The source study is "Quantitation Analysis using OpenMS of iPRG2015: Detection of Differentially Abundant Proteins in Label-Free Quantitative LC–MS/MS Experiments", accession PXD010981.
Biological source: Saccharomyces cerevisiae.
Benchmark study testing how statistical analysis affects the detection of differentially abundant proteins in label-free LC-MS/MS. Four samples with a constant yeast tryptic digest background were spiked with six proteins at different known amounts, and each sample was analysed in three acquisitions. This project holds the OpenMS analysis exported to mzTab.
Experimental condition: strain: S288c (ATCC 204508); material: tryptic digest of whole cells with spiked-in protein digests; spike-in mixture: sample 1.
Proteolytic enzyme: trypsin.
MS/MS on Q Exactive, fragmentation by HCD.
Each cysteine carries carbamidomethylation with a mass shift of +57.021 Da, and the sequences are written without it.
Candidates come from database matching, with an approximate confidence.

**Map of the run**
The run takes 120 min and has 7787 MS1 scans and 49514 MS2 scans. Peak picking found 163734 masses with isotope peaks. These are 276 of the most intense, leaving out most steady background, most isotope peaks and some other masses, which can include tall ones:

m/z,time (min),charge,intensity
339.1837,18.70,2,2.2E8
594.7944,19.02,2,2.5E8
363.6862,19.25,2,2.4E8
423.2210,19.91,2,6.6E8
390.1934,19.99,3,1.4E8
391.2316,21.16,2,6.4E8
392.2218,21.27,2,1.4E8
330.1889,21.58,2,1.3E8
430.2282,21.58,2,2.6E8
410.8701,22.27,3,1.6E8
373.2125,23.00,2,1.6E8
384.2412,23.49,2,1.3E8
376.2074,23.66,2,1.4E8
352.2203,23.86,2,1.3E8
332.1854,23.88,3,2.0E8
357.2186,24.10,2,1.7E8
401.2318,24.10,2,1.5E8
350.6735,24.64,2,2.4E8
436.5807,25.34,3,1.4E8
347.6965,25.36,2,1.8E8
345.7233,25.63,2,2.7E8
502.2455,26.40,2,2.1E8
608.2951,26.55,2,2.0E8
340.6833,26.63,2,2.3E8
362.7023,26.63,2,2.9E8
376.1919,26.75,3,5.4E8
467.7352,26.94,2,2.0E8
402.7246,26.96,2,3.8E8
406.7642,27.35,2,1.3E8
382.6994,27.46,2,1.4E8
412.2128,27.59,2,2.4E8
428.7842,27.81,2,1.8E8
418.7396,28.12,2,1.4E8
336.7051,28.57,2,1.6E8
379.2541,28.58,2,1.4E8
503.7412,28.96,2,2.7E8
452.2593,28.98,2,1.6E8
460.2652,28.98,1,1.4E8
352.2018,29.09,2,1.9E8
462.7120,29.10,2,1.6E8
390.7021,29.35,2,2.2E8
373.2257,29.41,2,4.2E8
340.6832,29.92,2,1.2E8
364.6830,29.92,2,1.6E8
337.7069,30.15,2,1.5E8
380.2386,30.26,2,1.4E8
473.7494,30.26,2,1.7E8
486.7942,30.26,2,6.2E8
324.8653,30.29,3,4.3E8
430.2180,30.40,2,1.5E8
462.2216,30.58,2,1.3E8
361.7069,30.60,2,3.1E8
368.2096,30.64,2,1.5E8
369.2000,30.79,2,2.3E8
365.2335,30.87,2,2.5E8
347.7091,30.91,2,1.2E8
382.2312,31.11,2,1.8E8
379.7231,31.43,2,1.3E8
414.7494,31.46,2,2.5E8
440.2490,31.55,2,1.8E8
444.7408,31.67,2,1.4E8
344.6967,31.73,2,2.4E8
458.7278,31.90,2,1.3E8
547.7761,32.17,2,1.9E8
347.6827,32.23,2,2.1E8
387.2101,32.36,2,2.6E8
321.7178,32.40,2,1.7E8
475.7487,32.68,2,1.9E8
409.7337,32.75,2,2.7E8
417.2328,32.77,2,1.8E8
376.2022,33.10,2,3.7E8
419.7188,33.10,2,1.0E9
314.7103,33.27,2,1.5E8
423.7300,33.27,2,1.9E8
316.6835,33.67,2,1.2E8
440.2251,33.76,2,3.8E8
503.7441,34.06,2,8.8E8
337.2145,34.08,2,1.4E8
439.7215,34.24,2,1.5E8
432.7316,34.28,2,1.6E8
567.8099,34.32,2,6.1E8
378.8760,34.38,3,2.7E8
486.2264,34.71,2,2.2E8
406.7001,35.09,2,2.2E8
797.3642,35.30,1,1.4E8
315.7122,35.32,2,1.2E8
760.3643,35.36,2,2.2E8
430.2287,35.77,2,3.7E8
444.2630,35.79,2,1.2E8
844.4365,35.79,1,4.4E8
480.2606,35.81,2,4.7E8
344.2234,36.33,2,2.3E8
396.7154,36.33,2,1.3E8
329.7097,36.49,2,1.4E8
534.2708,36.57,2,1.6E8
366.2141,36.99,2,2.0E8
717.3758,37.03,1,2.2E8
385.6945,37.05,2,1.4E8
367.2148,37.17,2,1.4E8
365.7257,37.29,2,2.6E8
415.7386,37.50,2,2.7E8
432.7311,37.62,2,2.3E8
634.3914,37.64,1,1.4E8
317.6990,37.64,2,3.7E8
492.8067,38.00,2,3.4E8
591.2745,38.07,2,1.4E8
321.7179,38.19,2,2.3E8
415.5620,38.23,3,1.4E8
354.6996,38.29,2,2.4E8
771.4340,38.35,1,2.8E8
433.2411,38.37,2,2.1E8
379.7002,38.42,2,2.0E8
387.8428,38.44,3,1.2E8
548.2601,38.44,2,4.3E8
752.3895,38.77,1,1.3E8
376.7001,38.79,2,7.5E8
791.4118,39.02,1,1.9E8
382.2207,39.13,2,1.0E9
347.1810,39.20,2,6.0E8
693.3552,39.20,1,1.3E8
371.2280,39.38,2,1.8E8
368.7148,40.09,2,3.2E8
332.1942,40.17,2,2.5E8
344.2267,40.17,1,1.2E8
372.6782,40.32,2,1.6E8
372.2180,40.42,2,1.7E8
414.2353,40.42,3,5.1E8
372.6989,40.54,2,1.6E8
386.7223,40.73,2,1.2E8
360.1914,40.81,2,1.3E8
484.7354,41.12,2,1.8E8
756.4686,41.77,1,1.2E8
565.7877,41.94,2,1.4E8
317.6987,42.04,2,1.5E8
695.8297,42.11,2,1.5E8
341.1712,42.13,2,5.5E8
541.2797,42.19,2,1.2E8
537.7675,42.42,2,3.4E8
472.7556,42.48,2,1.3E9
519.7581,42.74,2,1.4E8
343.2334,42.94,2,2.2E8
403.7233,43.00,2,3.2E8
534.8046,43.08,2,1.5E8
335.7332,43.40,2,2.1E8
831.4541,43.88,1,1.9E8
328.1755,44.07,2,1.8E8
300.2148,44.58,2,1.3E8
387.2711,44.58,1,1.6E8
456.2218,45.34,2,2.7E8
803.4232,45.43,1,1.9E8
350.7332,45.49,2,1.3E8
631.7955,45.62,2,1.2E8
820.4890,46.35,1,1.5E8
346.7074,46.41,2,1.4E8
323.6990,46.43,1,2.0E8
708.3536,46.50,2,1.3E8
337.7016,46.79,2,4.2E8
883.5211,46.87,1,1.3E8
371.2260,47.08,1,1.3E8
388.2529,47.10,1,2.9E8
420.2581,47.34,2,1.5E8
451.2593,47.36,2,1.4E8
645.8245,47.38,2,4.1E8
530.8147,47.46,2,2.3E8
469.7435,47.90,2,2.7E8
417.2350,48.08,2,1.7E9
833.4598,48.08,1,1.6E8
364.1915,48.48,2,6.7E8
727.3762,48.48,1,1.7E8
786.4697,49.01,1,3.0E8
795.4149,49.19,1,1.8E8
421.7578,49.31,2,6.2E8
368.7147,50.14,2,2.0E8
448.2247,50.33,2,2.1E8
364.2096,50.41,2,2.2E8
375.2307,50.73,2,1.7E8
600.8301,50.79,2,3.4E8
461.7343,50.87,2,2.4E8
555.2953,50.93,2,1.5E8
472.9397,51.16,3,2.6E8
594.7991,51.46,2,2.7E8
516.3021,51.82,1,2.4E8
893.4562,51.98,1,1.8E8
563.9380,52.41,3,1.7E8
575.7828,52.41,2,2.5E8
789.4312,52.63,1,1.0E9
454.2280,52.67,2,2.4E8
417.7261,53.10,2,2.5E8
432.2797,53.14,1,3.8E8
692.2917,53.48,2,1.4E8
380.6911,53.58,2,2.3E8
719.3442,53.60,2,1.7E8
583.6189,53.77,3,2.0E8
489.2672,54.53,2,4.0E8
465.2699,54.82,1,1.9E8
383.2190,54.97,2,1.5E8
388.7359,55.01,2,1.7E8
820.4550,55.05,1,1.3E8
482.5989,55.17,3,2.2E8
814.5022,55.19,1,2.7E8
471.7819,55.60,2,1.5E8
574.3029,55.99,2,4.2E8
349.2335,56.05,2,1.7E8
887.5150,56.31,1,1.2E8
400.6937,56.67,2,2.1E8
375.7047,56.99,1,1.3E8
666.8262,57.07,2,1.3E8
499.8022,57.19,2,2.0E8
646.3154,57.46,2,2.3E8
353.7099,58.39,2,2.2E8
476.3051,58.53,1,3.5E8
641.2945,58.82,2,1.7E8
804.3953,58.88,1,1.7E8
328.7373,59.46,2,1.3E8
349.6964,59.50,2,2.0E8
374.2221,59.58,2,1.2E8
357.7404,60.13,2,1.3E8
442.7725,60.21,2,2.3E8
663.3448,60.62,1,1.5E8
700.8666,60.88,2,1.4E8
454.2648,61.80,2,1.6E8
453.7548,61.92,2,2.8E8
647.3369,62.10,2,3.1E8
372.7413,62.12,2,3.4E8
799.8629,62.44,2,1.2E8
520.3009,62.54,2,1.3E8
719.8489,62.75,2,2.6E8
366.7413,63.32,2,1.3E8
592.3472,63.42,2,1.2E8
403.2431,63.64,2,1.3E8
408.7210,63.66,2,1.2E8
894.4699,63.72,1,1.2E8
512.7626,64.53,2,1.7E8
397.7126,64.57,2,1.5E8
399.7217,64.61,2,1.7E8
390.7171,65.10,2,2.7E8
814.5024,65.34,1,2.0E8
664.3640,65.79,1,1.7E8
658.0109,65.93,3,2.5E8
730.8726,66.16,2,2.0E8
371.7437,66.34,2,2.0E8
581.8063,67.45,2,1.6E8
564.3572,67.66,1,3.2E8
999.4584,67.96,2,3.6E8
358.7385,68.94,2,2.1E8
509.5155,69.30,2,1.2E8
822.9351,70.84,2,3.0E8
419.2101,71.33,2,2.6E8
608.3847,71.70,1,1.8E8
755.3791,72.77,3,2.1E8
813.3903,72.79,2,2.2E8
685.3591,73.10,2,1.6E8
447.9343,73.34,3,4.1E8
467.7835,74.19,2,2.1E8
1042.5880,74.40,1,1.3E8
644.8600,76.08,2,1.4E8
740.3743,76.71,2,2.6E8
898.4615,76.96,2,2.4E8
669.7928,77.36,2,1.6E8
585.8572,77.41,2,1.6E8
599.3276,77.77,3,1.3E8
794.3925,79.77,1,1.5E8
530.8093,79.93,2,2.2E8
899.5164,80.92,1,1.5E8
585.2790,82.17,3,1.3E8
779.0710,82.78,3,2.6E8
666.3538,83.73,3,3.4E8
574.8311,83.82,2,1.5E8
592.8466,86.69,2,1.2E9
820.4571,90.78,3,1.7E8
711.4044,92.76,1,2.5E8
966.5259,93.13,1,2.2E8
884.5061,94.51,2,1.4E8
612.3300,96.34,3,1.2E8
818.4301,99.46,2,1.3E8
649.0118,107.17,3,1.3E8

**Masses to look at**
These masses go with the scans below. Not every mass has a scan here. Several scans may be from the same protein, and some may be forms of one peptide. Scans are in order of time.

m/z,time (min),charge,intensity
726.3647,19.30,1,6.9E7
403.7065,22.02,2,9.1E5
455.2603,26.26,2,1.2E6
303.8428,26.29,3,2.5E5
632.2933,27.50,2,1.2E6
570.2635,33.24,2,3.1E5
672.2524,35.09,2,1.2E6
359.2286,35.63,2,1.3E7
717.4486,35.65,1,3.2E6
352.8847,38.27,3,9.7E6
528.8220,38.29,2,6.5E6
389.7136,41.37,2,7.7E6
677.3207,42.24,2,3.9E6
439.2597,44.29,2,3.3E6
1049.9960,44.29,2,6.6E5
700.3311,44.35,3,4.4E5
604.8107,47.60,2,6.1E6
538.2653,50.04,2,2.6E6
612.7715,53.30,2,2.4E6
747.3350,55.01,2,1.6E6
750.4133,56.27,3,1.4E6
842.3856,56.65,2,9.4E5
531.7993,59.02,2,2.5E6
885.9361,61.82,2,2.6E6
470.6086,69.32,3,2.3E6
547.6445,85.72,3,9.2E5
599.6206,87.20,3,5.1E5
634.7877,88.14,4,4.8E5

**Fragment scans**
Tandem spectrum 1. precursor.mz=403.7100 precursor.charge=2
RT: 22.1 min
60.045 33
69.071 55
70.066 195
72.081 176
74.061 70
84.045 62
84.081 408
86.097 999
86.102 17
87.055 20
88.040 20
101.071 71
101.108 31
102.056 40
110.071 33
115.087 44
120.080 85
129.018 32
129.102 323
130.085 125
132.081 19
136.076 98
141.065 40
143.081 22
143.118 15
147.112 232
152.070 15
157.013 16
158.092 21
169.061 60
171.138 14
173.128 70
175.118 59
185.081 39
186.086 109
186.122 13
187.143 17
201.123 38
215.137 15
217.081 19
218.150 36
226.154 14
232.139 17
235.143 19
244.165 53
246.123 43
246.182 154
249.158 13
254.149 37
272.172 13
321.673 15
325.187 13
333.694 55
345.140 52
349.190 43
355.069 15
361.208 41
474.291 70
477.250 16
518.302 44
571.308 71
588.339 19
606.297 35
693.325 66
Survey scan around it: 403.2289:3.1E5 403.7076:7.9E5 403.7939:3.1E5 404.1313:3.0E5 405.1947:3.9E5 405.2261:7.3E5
ID: ISEQMAK, probability 0.90
Peak labels: imm(S) = 60.045 | imm(E-H2O) = 84.045 | imm(K-NH3) = 84.081 | imm(L/I) = 86.097 | imm(Q) = 101.071 | imm(K) = 101.108 | imm(E) = 102.056 | y_1-H2O = 129.102 | y_1-NH3 = 130.085 | y_1 = 147.112 | a_2 = 173.128 | b_2 = 201.123 | y_2 = 218.150 | SEQ internal = 345.140 | y_3 = 349.190 | y_4 = 477.250 | y_5 = 606.297 | y_6 = 693.325

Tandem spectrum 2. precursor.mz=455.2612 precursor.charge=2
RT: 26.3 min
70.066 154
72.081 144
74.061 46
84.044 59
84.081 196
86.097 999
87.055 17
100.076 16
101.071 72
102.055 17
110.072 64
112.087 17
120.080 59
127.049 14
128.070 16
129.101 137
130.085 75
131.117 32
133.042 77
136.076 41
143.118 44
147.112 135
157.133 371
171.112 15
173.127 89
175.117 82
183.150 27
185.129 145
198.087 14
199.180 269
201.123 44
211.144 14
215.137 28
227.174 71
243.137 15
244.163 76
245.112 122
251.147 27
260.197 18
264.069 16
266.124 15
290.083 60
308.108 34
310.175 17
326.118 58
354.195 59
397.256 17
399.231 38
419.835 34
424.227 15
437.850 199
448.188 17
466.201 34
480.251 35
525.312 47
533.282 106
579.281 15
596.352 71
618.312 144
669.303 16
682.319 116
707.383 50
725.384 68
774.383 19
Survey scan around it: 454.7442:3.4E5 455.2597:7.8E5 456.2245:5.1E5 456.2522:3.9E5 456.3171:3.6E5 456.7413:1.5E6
ID: ALEAGAHIK, probability 0.99
Peak labels: imm(E-H2O) = 84.044 | imm(K-NH3) = 84.081 | imm(L/I) = 86.097 | imm(E) = 102.055 | imm(H) = 110.072 | y_1-H2O = 129.101 | y_1-NH3 = 130.085 | y_1 = 147.112 | a_2 = 157.133 | b_2 = 185.129 | y_2 = 260.197 | GAH internal = 266.124 | y_7-H2O²⁺ = 354.195 | y_3 = 397.256 | y_5 = 525.312 | y_6 = 596.352 | y_7-H2O = 707.383 | y_7 = 725.384

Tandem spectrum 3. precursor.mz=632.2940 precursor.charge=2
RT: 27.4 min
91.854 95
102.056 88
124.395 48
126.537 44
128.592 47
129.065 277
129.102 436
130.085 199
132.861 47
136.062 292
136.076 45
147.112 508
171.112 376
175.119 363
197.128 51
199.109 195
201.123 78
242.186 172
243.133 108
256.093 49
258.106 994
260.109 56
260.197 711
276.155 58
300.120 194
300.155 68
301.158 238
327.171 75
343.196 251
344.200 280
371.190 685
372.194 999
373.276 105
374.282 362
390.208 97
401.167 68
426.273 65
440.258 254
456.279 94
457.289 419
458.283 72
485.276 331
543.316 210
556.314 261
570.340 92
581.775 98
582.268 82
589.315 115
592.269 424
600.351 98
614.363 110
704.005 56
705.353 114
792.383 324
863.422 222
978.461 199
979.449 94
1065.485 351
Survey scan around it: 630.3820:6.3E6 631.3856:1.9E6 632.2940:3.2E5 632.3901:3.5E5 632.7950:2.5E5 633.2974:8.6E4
ID: TPSDASISDQSR, probability 0.99
Peak labels: a_2 = 171.112 | y_1 = 175.119 | b_2 = 199.109 | PSD internal = 300.120 | y_3-H2O = 372.194 | y_3 = 390.208 | b_4 = 401.167 | y_11²⁺ = 581.775 | y_5 = 592.269 | y_6 = 705.353 | y_7 = 792.383 | y_8 = 863.422 | y_9 = 978.461 | y_10 = 1065.485

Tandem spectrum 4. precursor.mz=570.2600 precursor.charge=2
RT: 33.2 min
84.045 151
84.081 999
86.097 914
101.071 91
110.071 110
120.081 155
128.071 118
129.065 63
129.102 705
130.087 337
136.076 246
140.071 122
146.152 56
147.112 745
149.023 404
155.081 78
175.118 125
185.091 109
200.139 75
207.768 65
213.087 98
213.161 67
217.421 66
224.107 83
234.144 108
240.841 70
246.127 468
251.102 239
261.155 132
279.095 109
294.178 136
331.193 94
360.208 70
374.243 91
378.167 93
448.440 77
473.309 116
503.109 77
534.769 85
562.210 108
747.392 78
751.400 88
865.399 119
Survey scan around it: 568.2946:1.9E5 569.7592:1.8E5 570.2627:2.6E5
ID: not identified

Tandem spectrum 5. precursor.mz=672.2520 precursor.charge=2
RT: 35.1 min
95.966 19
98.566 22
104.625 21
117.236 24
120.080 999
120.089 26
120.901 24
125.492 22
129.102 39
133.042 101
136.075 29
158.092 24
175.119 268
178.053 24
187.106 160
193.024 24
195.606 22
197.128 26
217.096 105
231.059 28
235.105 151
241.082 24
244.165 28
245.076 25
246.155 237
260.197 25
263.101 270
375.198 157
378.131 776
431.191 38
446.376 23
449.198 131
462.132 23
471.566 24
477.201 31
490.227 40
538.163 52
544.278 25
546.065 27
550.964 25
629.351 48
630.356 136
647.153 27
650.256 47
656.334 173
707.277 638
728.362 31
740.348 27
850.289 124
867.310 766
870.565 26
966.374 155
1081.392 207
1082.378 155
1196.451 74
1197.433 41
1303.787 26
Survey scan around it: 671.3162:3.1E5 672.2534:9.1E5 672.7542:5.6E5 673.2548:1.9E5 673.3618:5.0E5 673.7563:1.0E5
ID: FDDVCGCDEAR, probability 0.99
Peak labels: imm(F) = 120.080 | imm(C(cam)) = 133.042 | y_1-NH3 = 158.092 | y_1 = 175.119 | DD internal = 231.059 | a_2 = 235.105 | DE internal = 245.076 | y_2 = 246.155 | b_2 = 263.101 | y_3 = 375.198 | b_3 = 378.131 | GCDE internal = 462.132 | b_4 = 477.201 | y_4 = 490.227 | y_5 = 650.256 | y_6 = 707.277 | y_7-NH3 = 850.289 | y_7 = 867.310 | y_8 = 966.374 | y_9 = 1081.392 | y_10 = 1196.451

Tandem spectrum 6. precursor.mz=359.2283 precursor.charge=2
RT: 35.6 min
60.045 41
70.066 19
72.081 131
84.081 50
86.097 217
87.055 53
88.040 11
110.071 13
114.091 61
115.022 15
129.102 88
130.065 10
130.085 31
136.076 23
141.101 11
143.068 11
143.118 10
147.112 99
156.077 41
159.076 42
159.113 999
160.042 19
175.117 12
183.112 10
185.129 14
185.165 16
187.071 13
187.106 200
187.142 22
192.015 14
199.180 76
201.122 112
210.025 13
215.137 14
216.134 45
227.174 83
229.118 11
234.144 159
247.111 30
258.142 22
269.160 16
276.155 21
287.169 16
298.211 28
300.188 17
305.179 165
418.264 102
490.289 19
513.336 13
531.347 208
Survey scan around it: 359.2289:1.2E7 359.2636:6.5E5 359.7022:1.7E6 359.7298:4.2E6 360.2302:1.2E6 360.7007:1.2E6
ID: SVLLASK, probability 0.99
Peak labels: a_1 = 60.045 | imm(V) = 72.081 | imm(K-NH3) = 84.081 | imm(L/I) = 86.097 | y_1-H2O = 129.102 | y_1-NH3 = 130.085 | y_1 = 147.112 | AS internal = 159.076 | a_2 = 159.113 | LA internal = 185.129 | b_2 = 187.106 | LL-CO internal = 199.180 | y_4-NH3²⁺ = 201.122 | y_2-H2O = 216.134 | LL internal = 227.174 | y_2 = 234.144 | y_3-H2O = 287.169 | LLA internal = 298.211 | b_3 = 300.188 | y_3 = 305.179 | y_4 = 418.264 | y_5-H2O = 513.336 | y_5 = 531.347

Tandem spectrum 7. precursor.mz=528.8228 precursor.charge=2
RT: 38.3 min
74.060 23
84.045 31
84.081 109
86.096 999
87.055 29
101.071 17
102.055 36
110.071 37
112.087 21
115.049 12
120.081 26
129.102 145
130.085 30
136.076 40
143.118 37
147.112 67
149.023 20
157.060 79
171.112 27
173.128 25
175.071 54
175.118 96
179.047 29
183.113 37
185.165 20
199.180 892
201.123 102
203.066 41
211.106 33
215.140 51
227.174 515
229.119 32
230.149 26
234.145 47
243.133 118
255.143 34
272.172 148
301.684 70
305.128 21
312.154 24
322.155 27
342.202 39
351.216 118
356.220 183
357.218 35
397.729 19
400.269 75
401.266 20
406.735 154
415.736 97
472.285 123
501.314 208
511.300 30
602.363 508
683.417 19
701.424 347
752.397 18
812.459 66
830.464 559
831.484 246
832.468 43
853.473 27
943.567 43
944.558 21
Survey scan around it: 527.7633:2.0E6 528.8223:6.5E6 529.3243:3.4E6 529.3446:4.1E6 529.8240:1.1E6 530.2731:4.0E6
ID: LLEVTTKPR, probability 0.99
Peak labels: imm(T) = 74.060 | imm(E-H2O) = 84.045 | imm(K-NH3) = 84.081 | imm(L/I) = 86.096 | imm(E) = 102.055 | imm(R-NH3) = 112.087 | VT-CO internal = 173.128 | y_1 = 175.118 | VT-H2O internal = 183.113 | a_2 = 199.180 | VT internal = 201.123 | EV-H2O internal = 211.106 | LE-CO internal = 215.140 | b_2 = 227.174 | EV internal = 229.119 | TK internal = 230.149 | LE internal = 243.133 | y_2-NH3 = 255.143 | y_2 = 272.172 | y_5²⁺ = 301.684 | LEV internal = 342.202 | y_6²⁺ = 351.216 | b_3 = 356.220 | y_3 = 400.269 | y_7-H2O²⁺ = 406.735 | y_7²⁺ = 415.736 | y_8²⁺ = 472.285 | y_4 = 501.314 | y_5 = 602.363 | y_6-H2O = 683.417 | y_6 = 701.424 | y_7-H2O = 812.459 | y_7 = 830.464 | y_8 = 943.567

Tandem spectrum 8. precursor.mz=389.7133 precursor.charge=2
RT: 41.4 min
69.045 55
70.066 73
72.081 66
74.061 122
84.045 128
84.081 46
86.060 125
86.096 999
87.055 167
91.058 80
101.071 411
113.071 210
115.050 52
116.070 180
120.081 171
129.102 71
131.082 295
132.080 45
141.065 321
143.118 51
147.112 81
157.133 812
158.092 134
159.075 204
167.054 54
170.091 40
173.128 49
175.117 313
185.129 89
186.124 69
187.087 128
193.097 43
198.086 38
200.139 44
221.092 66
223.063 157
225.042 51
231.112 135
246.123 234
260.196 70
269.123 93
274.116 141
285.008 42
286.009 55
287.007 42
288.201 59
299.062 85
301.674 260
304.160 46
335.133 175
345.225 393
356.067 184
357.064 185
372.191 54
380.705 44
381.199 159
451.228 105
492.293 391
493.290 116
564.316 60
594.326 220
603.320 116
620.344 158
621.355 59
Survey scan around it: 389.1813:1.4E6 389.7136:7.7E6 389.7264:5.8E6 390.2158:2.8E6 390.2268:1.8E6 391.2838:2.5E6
ID: GTQFGLR, probability 0.99
Peak labels: imm(T) = 74.061 | imm(Q-NH3) = 84.045 | imm(L/I) = 86.096 | imm(Q) = 101.071 | imm(F) = 120.081 | a_2 = 131.082 | b_2-H2O = 141.065 | y_1-NH3 = 158.092 | b_2 = 159.075 | y_1 = 175.117 | b_3-H2O = 269.123 | y_2 = 288.201 | y_3 = 345.225 | prec-H2O²⁺ = 380.705 | prec-NH3²⁺ = 381.199 | y_4 = 492.293 | y_5-NH3 = 603.320 | y_5 = 620.344

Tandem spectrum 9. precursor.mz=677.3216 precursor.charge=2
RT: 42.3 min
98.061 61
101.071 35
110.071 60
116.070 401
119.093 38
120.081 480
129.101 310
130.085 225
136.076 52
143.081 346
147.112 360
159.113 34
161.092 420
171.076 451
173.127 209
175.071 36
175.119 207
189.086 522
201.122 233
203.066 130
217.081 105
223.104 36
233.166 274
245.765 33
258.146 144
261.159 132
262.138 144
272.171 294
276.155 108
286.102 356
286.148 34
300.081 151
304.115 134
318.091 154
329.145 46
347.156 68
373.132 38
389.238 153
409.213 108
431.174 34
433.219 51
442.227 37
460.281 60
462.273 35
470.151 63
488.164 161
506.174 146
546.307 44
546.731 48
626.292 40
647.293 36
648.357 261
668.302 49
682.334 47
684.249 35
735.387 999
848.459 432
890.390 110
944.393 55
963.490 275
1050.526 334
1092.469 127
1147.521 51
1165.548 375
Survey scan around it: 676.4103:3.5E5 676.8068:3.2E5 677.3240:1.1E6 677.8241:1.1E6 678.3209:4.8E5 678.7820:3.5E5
ID: STDSDISSTALEK, probability 0.99
Peak labels: y_1-H2O = 129.101 | y_1-NH3 = 130.085 | y_1 = 147.112 | a_2 = 161.092 | b_2-H2O = 171.076 | IS-CO internal = 173.127 | SS internal = 175.071 | b_2 = 189.086 | IS internal = 201.122 | DS internal = 203.066 | TD internal = 217.081 | y_2-H2O = 258.146 | y_2 = 276.155 | b_3-H2O = 286.102 | DSD-H2O internal = 300.081 | b_3 = 304.115 | DSD internal = 318.091 | SSTA internal = 347.156 | b_4-H2O = 373.132 | y_3 = 389.238 | DSDI internal = 431.174 | y_4 = 460.281 | b_5-H2O = 488.164 | b_5 = 506.174 | y_6 = 648.357 | y_7 = 735.387 | y_8 = 848.459 | y_9 = 963.490 | y_10 = 1050.526 | y_11 = 1165.548

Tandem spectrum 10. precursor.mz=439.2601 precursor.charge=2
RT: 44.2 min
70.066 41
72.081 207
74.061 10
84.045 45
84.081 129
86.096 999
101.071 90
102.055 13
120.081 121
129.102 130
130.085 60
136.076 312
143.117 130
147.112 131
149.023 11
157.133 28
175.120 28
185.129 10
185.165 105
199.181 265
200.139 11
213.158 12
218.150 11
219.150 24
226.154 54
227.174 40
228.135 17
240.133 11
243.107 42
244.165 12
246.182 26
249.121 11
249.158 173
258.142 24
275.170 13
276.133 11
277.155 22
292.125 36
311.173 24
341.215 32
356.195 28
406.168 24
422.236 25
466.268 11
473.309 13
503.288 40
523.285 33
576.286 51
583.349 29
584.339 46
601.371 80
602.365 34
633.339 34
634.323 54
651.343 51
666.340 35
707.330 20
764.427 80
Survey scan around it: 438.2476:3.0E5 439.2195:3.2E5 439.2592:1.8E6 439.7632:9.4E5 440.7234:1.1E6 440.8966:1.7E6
ID: LYQNIVK, probability 0.85; LLQTFQK, probability 0.10
Peak labels for the leading candidate: imm(V) = 72.081 | imm(Q-NH3) = 84.045 | imm(K-NH3) = 84.081 | imm(L/I) = 86.096 | imm(Q) = 101.071 | y_1-H2O = 129.102 | y_1-NH3 = 130.085 | imm(Y) = 136.076 | y_1 = 147.112 | NI-CO internal = 200.139 | NI internal = 228.135 | y_2 = 246.182 | a_2 = 249.158 | b_2 = 277.155 | QNI internal = 356.195 | y_4 = 473.309 | y_5-NH3 = 584.339 | y_5 = 601.371 | y_6 = 764.427

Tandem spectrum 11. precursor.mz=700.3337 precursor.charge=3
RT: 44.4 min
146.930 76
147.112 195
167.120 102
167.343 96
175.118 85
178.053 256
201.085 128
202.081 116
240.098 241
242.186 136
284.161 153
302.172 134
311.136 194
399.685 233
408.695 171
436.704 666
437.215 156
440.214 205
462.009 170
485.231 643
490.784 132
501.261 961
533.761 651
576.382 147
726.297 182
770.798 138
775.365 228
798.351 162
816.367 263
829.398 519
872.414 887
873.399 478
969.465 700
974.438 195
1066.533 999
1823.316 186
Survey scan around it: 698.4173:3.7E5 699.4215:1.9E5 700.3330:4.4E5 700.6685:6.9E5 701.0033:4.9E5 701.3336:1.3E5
ID: STISSIDNSQPPPPSNTNDK, probability 0.90
Peak labels: y_1 = 147.112 | NS internal = 202.081 | b_3-H2O = 284.161 | b_3 = 302.172 | y_8²⁺ = 436.704 | y_9²⁺ = 485.231 | y_10²⁺ = 533.761 | y_7 = 775.365 | y_8 = 872.414 | y_9 = 969.465 | y_10 = 1066.533

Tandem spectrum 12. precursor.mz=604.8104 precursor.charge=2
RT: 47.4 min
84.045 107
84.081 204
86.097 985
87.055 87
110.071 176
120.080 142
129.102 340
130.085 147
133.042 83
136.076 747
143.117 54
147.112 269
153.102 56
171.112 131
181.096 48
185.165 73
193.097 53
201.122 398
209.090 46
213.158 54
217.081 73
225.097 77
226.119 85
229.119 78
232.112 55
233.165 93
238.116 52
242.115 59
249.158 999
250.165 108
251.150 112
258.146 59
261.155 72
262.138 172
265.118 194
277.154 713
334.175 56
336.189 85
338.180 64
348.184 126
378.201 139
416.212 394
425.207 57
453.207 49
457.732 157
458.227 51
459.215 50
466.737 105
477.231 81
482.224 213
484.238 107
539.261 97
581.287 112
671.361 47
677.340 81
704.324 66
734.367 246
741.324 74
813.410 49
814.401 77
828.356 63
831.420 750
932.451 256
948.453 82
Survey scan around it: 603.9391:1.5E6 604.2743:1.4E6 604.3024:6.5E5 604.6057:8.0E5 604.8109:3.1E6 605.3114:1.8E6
ID: IYTPGSLESNK, probability 0.99
Peak labels: imm(E-H2O) = 84.045 | imm(K-NH3) = 84.081 | imm(L/I) = 86.097 | imm(N) = 87.055 | y_1-H2O = 129.102 | y_1-NH3 = 130.085 | imm(Y) = 136.076 | y_1 = 147.112 | SL internal = 201.122 | ES internal = 217.081 | PGS internal = 242.115 | a_2 = 249.158 | y_2 = 261.155 | YT internal = 265.118 | b_2 = 277.154 | y_3 = 348.184 | b_3 = 378.201 | y_8²⁺ = 416.212 | y_9-H2O²⁺ = 457.732 | y_9-NH3²⁺ = 458.227 | y_4-H2O = 459.215 | y_9²⁺ = 466.737 | y_4 = 477.231 | PGSLE internal = 484.238 | y_10-H2O²⁺ = 539.261 | y_6 = 677.340 | y_7 = 734.367 | y_8-H2O = 813.410 | y_8-NH3 = 814.401 | y_8 = 831.420 | y_9 = 932.451 | b_9 = 948.453

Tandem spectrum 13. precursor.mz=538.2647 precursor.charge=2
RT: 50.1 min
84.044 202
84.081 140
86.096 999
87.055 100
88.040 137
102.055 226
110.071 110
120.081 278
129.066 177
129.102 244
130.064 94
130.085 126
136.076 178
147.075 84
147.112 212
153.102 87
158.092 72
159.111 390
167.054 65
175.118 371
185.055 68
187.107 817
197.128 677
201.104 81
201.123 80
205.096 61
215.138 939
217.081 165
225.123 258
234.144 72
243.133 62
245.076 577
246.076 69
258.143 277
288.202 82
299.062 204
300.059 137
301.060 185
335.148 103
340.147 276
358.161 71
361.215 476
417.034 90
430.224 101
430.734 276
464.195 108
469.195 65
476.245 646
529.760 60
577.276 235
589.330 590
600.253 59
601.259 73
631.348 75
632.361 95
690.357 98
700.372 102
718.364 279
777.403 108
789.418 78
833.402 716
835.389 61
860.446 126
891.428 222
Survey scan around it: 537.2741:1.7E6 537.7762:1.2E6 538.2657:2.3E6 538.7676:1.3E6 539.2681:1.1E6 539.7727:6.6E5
ID: EIDELDSVR, probability 0.99
Peak labels: imm(E-H2O) = 84.044 | imm(L/I) = 86.096 | imm(D) = 88.040 | a_1 = 102.055 | y_1-NH3 = 158.092 | SV-CO internal = 159.111 | y_1 = 175.118 | SV internal = 187.107 | a_2 = 215.138 | DE-CO internal = 217.081 | b_2-H2O = 225.123 | b_2 = 243.133 | DE internal = 245.076 | b_3-H2O = 340.147 | b_3 = 358.161 | y_3 = 361.215 | b_4-H2O = 469.195 | y_4 = 476.245 | prec-NH3²⁺ = 529.760 | y_5 = 589.330 | y_6-H2O = 700.372 | y_6 = 718.364 | y_7 = 833.402

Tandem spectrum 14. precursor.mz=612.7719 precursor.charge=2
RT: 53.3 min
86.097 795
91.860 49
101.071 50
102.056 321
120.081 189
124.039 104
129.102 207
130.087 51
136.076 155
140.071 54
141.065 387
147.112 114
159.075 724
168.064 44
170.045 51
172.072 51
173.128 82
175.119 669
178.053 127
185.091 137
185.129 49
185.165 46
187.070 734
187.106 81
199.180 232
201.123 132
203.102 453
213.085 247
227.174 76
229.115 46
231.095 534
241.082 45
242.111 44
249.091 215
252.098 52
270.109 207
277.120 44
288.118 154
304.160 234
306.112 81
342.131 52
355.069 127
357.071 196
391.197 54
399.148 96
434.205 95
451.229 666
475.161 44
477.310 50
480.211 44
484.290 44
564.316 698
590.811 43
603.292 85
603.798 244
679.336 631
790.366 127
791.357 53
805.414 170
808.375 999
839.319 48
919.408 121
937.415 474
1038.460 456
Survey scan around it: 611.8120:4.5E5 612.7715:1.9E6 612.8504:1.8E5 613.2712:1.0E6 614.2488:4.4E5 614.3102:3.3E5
ID: GETEEDIFER, probability 0.99
Peak labels: imm(L/I) = 86.097 | imm(E) = 102.056 | imm(F) = 120.081 | a_2 = 159.075 | y_1 = 175.119 | b_2 = 187.070 | DI-CO internal = 201.123 | ET-CO internal = 203.102 | ET-H2O internal = 213.085 | DI internal = 229.115 | ET internal = 231.095 | b_3-H2O = 270.109 | b_3 = 288.118 | y_2 = 304.160 | b_4-H2O = 399.148 | y_3-NH3 = 434.205 | y_3 = 451.229 | y_4 = 564.316 | y_5 = 679.336 | y_6-H2O = 790.366 | y_6-NH3 = 791.357 | y_6 = 808.375 | y_7-H2O = 919.408 | y_7 = 937.415 | y_8 = 1038.460

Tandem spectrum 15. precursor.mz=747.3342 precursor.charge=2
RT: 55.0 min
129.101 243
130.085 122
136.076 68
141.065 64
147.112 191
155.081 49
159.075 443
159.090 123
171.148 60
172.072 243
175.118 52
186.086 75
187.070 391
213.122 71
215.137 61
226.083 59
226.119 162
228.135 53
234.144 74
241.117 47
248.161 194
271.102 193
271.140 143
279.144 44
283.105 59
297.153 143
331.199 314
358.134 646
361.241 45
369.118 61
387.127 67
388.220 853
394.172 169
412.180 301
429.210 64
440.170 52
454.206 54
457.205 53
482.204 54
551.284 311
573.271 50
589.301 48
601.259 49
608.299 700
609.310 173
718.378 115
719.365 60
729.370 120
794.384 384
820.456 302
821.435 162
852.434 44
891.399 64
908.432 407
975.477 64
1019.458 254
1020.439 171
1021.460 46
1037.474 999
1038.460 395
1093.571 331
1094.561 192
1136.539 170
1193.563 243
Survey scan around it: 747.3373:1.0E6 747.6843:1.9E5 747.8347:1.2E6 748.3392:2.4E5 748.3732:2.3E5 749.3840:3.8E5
ID: DANGVENWGYGPSK, probability 0.99
Peak labels: y_1-H2O = 129.101 | y_1-NH3 = 130.085 | imm(Y) = 136.076 | y_1 = 147.112 | GP internal = 155.081 | a_2 = 159.075 | imm(W) = 159.090 | NG internal = 172.072 | AN internal = 186.086 | b_2 = 187.070 | y_2 = 234.144 | NGV internal = 271.140 | b_3-H2O = 283.105 | y_3 = 331.199 | b_4 = 358.134 | y_4 = 388.220 | a_5 = 429.210 | b_5-NH3 = 440.170 | b_5 = 457.205 | y_5 = 551.284 | y_6 = 608.299 | y_7 = 794.384 | y_8-NH3 = 891.399 | y_8 = 908.432 | y_9-H2O = 1019.458 | y_9-NH3 = 1020.439 | y_9 = 1037.474 | y_10 = 1136.539 | y_11 = 1193.563

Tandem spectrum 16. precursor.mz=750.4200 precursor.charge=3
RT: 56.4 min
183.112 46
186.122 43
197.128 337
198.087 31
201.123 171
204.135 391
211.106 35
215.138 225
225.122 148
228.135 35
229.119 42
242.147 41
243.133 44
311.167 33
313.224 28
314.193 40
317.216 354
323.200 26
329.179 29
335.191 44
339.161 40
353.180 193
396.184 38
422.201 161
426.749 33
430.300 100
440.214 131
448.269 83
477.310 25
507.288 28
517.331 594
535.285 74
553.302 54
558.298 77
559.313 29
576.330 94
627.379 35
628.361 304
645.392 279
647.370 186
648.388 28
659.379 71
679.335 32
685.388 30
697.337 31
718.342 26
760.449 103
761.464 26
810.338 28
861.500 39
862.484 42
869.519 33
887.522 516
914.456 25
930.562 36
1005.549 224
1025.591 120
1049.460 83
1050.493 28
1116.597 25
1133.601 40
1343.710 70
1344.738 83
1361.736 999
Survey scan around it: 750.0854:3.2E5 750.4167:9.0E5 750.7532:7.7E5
ID: no confident match

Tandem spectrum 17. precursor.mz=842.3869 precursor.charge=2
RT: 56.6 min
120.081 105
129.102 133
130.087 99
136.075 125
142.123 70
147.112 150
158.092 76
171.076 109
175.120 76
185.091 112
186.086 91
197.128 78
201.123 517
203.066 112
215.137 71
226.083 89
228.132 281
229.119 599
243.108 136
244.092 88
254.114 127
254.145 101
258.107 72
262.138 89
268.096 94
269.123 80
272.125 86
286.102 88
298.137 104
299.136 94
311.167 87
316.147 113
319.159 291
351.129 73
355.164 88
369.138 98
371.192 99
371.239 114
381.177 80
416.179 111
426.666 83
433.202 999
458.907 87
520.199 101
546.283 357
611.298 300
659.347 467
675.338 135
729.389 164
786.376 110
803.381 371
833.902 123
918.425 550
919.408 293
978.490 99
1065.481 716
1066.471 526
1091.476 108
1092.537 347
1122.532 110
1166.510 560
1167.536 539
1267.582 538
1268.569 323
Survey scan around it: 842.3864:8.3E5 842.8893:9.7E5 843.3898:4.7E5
ID: IDSTTTFDQEINGDK, probability 0.99
Peak labels: imm(F) = 120.081 | y_1-H2O = 129.102 | y_1-NH3 = 130.087 | y_1 = 147.112 | a_2 = 201.123 | DS internal = 203.066 | IN internal = 228.132 | b_2 = 229.119 | DQ internal = 244.092 | QE internal = 258.107 | y_2 = 262.138 | b_3-H2O = 298.137 | b_3 = 316.147 | y_3 = 319.159 | QEI internal = 371.192 | y_4-NH3 = 416.179 | y_4 = 433.202 | FDQE internal = 520.199 | y_5 = 546.283 | y_6 = 675.338 | y_7-NH3 = 786.376 | y_7 = 803.381 | y_8 = 918.425 | y_9 = 1065.481 | y_10 = 1166.510 | y_11 = 1267.582

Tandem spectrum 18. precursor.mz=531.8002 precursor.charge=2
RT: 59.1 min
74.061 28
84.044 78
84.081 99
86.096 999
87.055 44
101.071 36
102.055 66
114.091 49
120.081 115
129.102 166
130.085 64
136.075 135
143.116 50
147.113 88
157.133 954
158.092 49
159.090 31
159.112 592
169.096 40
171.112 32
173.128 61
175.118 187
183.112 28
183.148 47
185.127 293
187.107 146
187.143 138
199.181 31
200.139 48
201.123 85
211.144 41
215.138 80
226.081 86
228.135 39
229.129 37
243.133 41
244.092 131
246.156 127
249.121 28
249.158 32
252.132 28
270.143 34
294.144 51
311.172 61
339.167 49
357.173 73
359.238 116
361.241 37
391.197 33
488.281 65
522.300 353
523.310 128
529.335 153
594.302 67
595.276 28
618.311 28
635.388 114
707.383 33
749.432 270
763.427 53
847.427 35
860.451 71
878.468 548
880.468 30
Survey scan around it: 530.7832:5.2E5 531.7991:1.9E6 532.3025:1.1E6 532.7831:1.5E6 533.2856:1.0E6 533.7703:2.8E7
ID: AIENIYIAR, probability 0.99
Peak labels: imm(E-H2O) = 84.044 | imm(L/I) = 86.096 | imm(N) = 87.055 | imm(E) = 102.055 | imm(Y) = 136.075 | a_2 = 157.133 | y_1-NH3 = 158.092 | y_1 = 175.118 | b_2 = 185.127 | NI-CO internal = 200.139 | IE-CO internal = 215.138 | EN-H2O internal = 226.081 | NI internal = 228.135 | y_2-NH3 = 229.129 | IE internal = 243.133 | EN internal = 244.092 | y_2 = 246.156 | IEN internal = 357.173 | y_3 = 359.238 | NIY internal = 391.197 | y_4 = 522.300 | y_5 = 635.388 | y_6 = 749.432 | y_7-H2O = 860.451 | y_7 = 878.468

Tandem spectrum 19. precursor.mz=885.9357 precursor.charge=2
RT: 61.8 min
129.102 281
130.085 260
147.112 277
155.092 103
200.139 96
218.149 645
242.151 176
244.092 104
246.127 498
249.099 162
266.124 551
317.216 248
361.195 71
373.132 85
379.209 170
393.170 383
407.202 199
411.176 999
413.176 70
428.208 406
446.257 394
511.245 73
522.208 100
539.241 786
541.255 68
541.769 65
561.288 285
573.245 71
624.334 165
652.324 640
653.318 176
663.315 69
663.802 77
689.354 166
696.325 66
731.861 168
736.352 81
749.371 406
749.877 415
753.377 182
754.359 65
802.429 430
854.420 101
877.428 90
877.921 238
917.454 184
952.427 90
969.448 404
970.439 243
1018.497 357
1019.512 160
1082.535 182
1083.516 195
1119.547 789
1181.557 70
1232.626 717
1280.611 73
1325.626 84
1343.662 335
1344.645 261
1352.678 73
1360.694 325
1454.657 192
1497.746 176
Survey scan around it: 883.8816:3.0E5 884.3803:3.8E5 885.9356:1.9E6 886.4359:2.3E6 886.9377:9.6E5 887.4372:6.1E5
ID: CIHQLTTDLQDEVAK, probability 0.99
Peak labels: y_1-H2O = 129.102 | y_1-NH3 = 130.085 | y_1 = 147.112 | y_2-H2O = 200.139 | y_2 = 218.149 | QL internal = 242.151 | QD internal = 244.092 | a_2 = 246.127 | HQ internal = 266.124 | y_3 = 317.216 | QDE internal = 373.132 | IHQ internal = 379.209 | b_3-H2O = 393.170 | b_3 = 411.176 | y_4 = 446.257 | a_4 = 511.245 | b_4-NH3 = 522.208 | b_4 = 539.241 | b_9²⁺ = 541.769 | y_5 = 561.288 | b_5 = 652.324 | b_11²⁺ = 663.315 | y_6 = 689.354 | b_6-NH3 = 736.352 | y_13²⁺ = 749.371 | y_13²⁺ iso1 = 749.877 | b_6 = 753.377 | y_7 = 802.429 | b_7 = 854.420 | prec-NH3²⁺ = 877.428 | y_8 = 917.454 | b_8-NH3 = 952.427 | b_8 = 969.448 | y_9 = 1018.497 | b_9 = 1082.535 | y_10 = 1119.547 | y_11 = 1232.626 | b_11 = 1325.626 | y_12-NH3 = 1343.662 | y_12 = 1360.694 | b_12 = 1454.657 | y_13 = 1497.746

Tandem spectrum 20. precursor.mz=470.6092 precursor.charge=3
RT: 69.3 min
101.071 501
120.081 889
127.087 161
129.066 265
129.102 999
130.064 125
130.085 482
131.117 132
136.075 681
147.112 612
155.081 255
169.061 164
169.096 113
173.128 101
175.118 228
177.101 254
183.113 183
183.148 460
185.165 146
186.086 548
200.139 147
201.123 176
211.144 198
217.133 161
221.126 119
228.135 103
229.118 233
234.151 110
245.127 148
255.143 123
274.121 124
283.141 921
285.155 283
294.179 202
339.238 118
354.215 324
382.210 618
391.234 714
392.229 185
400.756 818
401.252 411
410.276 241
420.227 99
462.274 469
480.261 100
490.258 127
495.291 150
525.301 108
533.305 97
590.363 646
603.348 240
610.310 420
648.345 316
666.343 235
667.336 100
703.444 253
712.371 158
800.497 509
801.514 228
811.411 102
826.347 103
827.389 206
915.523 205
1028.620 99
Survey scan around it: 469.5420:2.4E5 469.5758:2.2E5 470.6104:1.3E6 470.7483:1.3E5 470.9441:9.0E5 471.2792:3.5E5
ID: PGQVIDPLKAPFK, probability 0.99
Peak labels: imm(Q) = 101.071 | imm(F) = 120.081 | a_2 = 127.087 | y_1-H2O = 129.102 | y_1-NH3 = 130.085 | y_1 = 147.112 | b_2 = 155.081 | AP internal = 169.096 | PL-CO internal = 183.148 | GQ internal = 186.086 | KA internal = 200.139 | ID-CO internal = 201.123 | PL internal = 211.144 | PF-CO internal = 217.133 | QV internal = 228.135 | ID internal = 229.118 | PF internal = 245.127 | a_3 = 255.143 | b_3 = 283.141 | GQV internal = 285.155 | y_2 = 294.179 | PLK internal = 339.238 | a_4 = 354.215 | b_4 = 382.210 | y_3 = 391.234 | y_7²⁺ = 400.756 | PLKA internal = 410.276 | y_4 = 462.274 | b_5 = 495.291 | y_5 = 590.363 | b_6 = 610.310 | y_6 = 703.444 | y_7 = 800.497 | y_8 = 915.523 | y_9 = 1028.620

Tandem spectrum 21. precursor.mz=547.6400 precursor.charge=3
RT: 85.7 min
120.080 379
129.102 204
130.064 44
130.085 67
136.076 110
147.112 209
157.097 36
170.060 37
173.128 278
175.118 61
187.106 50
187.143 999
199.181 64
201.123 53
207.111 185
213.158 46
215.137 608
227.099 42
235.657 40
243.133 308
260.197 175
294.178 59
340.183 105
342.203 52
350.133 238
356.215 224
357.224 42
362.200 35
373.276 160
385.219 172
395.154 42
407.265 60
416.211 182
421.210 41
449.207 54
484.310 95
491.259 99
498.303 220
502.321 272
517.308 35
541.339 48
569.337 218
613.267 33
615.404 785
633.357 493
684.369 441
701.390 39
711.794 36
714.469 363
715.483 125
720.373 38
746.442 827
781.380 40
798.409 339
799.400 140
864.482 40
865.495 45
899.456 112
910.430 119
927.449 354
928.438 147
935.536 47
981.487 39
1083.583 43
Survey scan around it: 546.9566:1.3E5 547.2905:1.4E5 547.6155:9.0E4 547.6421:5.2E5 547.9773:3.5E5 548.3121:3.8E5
ID: IRDIADNEVIELLK, probability 0.90
Peak labels: y_1-H2O = 129.102 | y_1-NH3 = 130.085 | y_1 = 147.112 | y_3²⁺ = 187.143 | VI internal = 213.158 | IE-CO internal = 215.137 | IE internal = 243.133 | y_2 = 260.197 | EVI internal = 342.203 | IEL internal = 356.215 | a_3 = 357.224 | y_3 = 373.276 | b_3 = 385.219 | y_4-H2O = 484.310 | b_4 = 498.303 | y_4 = 502.321 | b_5 = 569.337 | y_5 = 615.404 | b_6 = 684.369 | y_6 = 714.469 | b_7-NH3 = 781.380 | b_7 = 798.409 | a_8 = 899.456 | b_8-NH3 = 910.430 | b_8 = 927.449

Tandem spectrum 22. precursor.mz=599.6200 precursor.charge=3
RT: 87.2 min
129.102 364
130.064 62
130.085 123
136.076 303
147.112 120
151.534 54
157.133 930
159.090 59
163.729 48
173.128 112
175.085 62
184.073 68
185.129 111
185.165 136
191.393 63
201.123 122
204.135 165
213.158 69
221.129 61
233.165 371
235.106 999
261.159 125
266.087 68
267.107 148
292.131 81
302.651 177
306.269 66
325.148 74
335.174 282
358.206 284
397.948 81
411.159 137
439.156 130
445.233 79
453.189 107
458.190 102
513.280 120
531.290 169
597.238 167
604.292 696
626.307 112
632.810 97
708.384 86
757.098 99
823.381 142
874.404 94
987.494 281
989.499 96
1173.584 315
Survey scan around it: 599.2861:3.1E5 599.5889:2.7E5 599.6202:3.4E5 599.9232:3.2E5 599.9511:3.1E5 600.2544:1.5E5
ID: ALGDEHWLTFYQMGK with an M+1 precursor, probability 0.99
Peak labels: y_1-H2O = 129.102 | y_1-NH3 = 130.085 | imm(Y) = 136.076 | y_1 = 147.112 | a_2 = 157.133 | imm(W) = 159.090 | b_2 = 185.129 | y_2 = 204.135 | y_3 = 335.174 | GDEH internal = 439.156 | EHW internal = 453.189 | y_5 = 626.307 | y_7 = 874.404 | y_8 = 987.494 | y_9 = 1173.584

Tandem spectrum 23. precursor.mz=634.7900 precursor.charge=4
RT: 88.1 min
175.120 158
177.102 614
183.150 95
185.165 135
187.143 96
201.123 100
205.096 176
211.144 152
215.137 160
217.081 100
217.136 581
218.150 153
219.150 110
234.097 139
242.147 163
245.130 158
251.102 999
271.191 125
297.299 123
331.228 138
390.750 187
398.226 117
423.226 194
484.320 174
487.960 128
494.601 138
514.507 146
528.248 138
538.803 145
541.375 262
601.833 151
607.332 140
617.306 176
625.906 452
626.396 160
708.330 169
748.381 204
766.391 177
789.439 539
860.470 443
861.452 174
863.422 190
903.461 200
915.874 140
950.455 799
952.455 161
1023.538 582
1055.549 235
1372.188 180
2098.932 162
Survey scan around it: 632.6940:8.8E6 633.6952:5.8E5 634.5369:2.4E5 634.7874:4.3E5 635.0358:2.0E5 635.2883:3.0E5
ID: unidentified

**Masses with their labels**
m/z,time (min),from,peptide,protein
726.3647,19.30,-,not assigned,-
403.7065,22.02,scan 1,ISEQMAK,NET1
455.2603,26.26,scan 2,ALEAGAHIK,KEL1
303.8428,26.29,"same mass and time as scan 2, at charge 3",ALEAGAHIK,KEL1
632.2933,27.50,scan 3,TPSDASISDQSR,KEL1
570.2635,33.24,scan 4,not assigned,-
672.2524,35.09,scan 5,FDDVCGCDEAR,YME1
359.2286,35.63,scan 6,SVLLASK,KAP123
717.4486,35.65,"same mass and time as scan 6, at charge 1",SVLLASK,KAP123
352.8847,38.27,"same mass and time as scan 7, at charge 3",LLEVTTKPR,HEM13
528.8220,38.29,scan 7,LLEVTTKPR,HEM13
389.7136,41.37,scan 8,GTQFGLR,HEM13
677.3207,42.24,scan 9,STDSDISSTALEK,UBP14
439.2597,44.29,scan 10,LYQNIVK,PSP1
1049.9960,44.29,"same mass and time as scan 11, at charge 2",STISSIDNSQPPPPSNTNDK,YME1
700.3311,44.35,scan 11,STISSIDNSQPPPPSNTNDK,YME1
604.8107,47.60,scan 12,IYTPGSLESNK,UTP14
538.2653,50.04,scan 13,EIDELDSVR,KEL1
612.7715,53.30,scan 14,GETEEDIFER,YNL108C
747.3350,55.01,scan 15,DANGVENWGYGPSK,PUS7
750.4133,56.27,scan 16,not assigned,-
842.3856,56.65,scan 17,IDSTTTFDQEINGDK,KEL1
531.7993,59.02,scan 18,AIENIYIAR,YNL108C
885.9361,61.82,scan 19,CIHQLTTDLQDEVAK,KAP123
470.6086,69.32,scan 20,PGQVIDPLKAPFK,UTP14
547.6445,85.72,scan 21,IRDIADNEVIELLK,YME1
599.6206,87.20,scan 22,ALGDEHWLTFYQMGK with an M+1 precursor,SEC39
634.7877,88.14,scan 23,not assigned,-

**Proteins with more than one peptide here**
- Scans 2, 3, 13 and 17: 4 peptides of Kelch repeat-containing protein 1 (KEL1, P38853). These scans cover residues 18-29, 645-659, 798-806 and 826-834 of its 1164 residues.
- Scans 5, 11 and 21: 3 peptides of Mitochondrial inner membrane i-AAA protease supercomplex subunit YME1 (YME1, P32795). These scans cover residues 72-91, 280-290 and 655-668 of its 747 residues.
- Scans 6 and 19: 2 peptides of Importin subunit beta-4 (KAP123, P40069). These scans cover residues 420-434 and 719-725 of its 1113 residues.
- Scans 7 and 8: 2 peptides of Oxygen-dependent coproporphyrinogen-III oxidase (HEM13, P11353). These scans cover residues 276-282 and 316-324 of its 328 residues.
- Scans 12 and 20: 2 peptides of U3 small nucleolar RNA-associated protein 14 (UTP14, Q04500). These scans cover residues 580-590 and 887-899 of its 899 residues.
- Scans 14 and 18: 2 peptides of Uncharacterized protein YNL108C (YNL108C, P53929). These scans cover residues 2-10 and 132-141 of its 270 residues.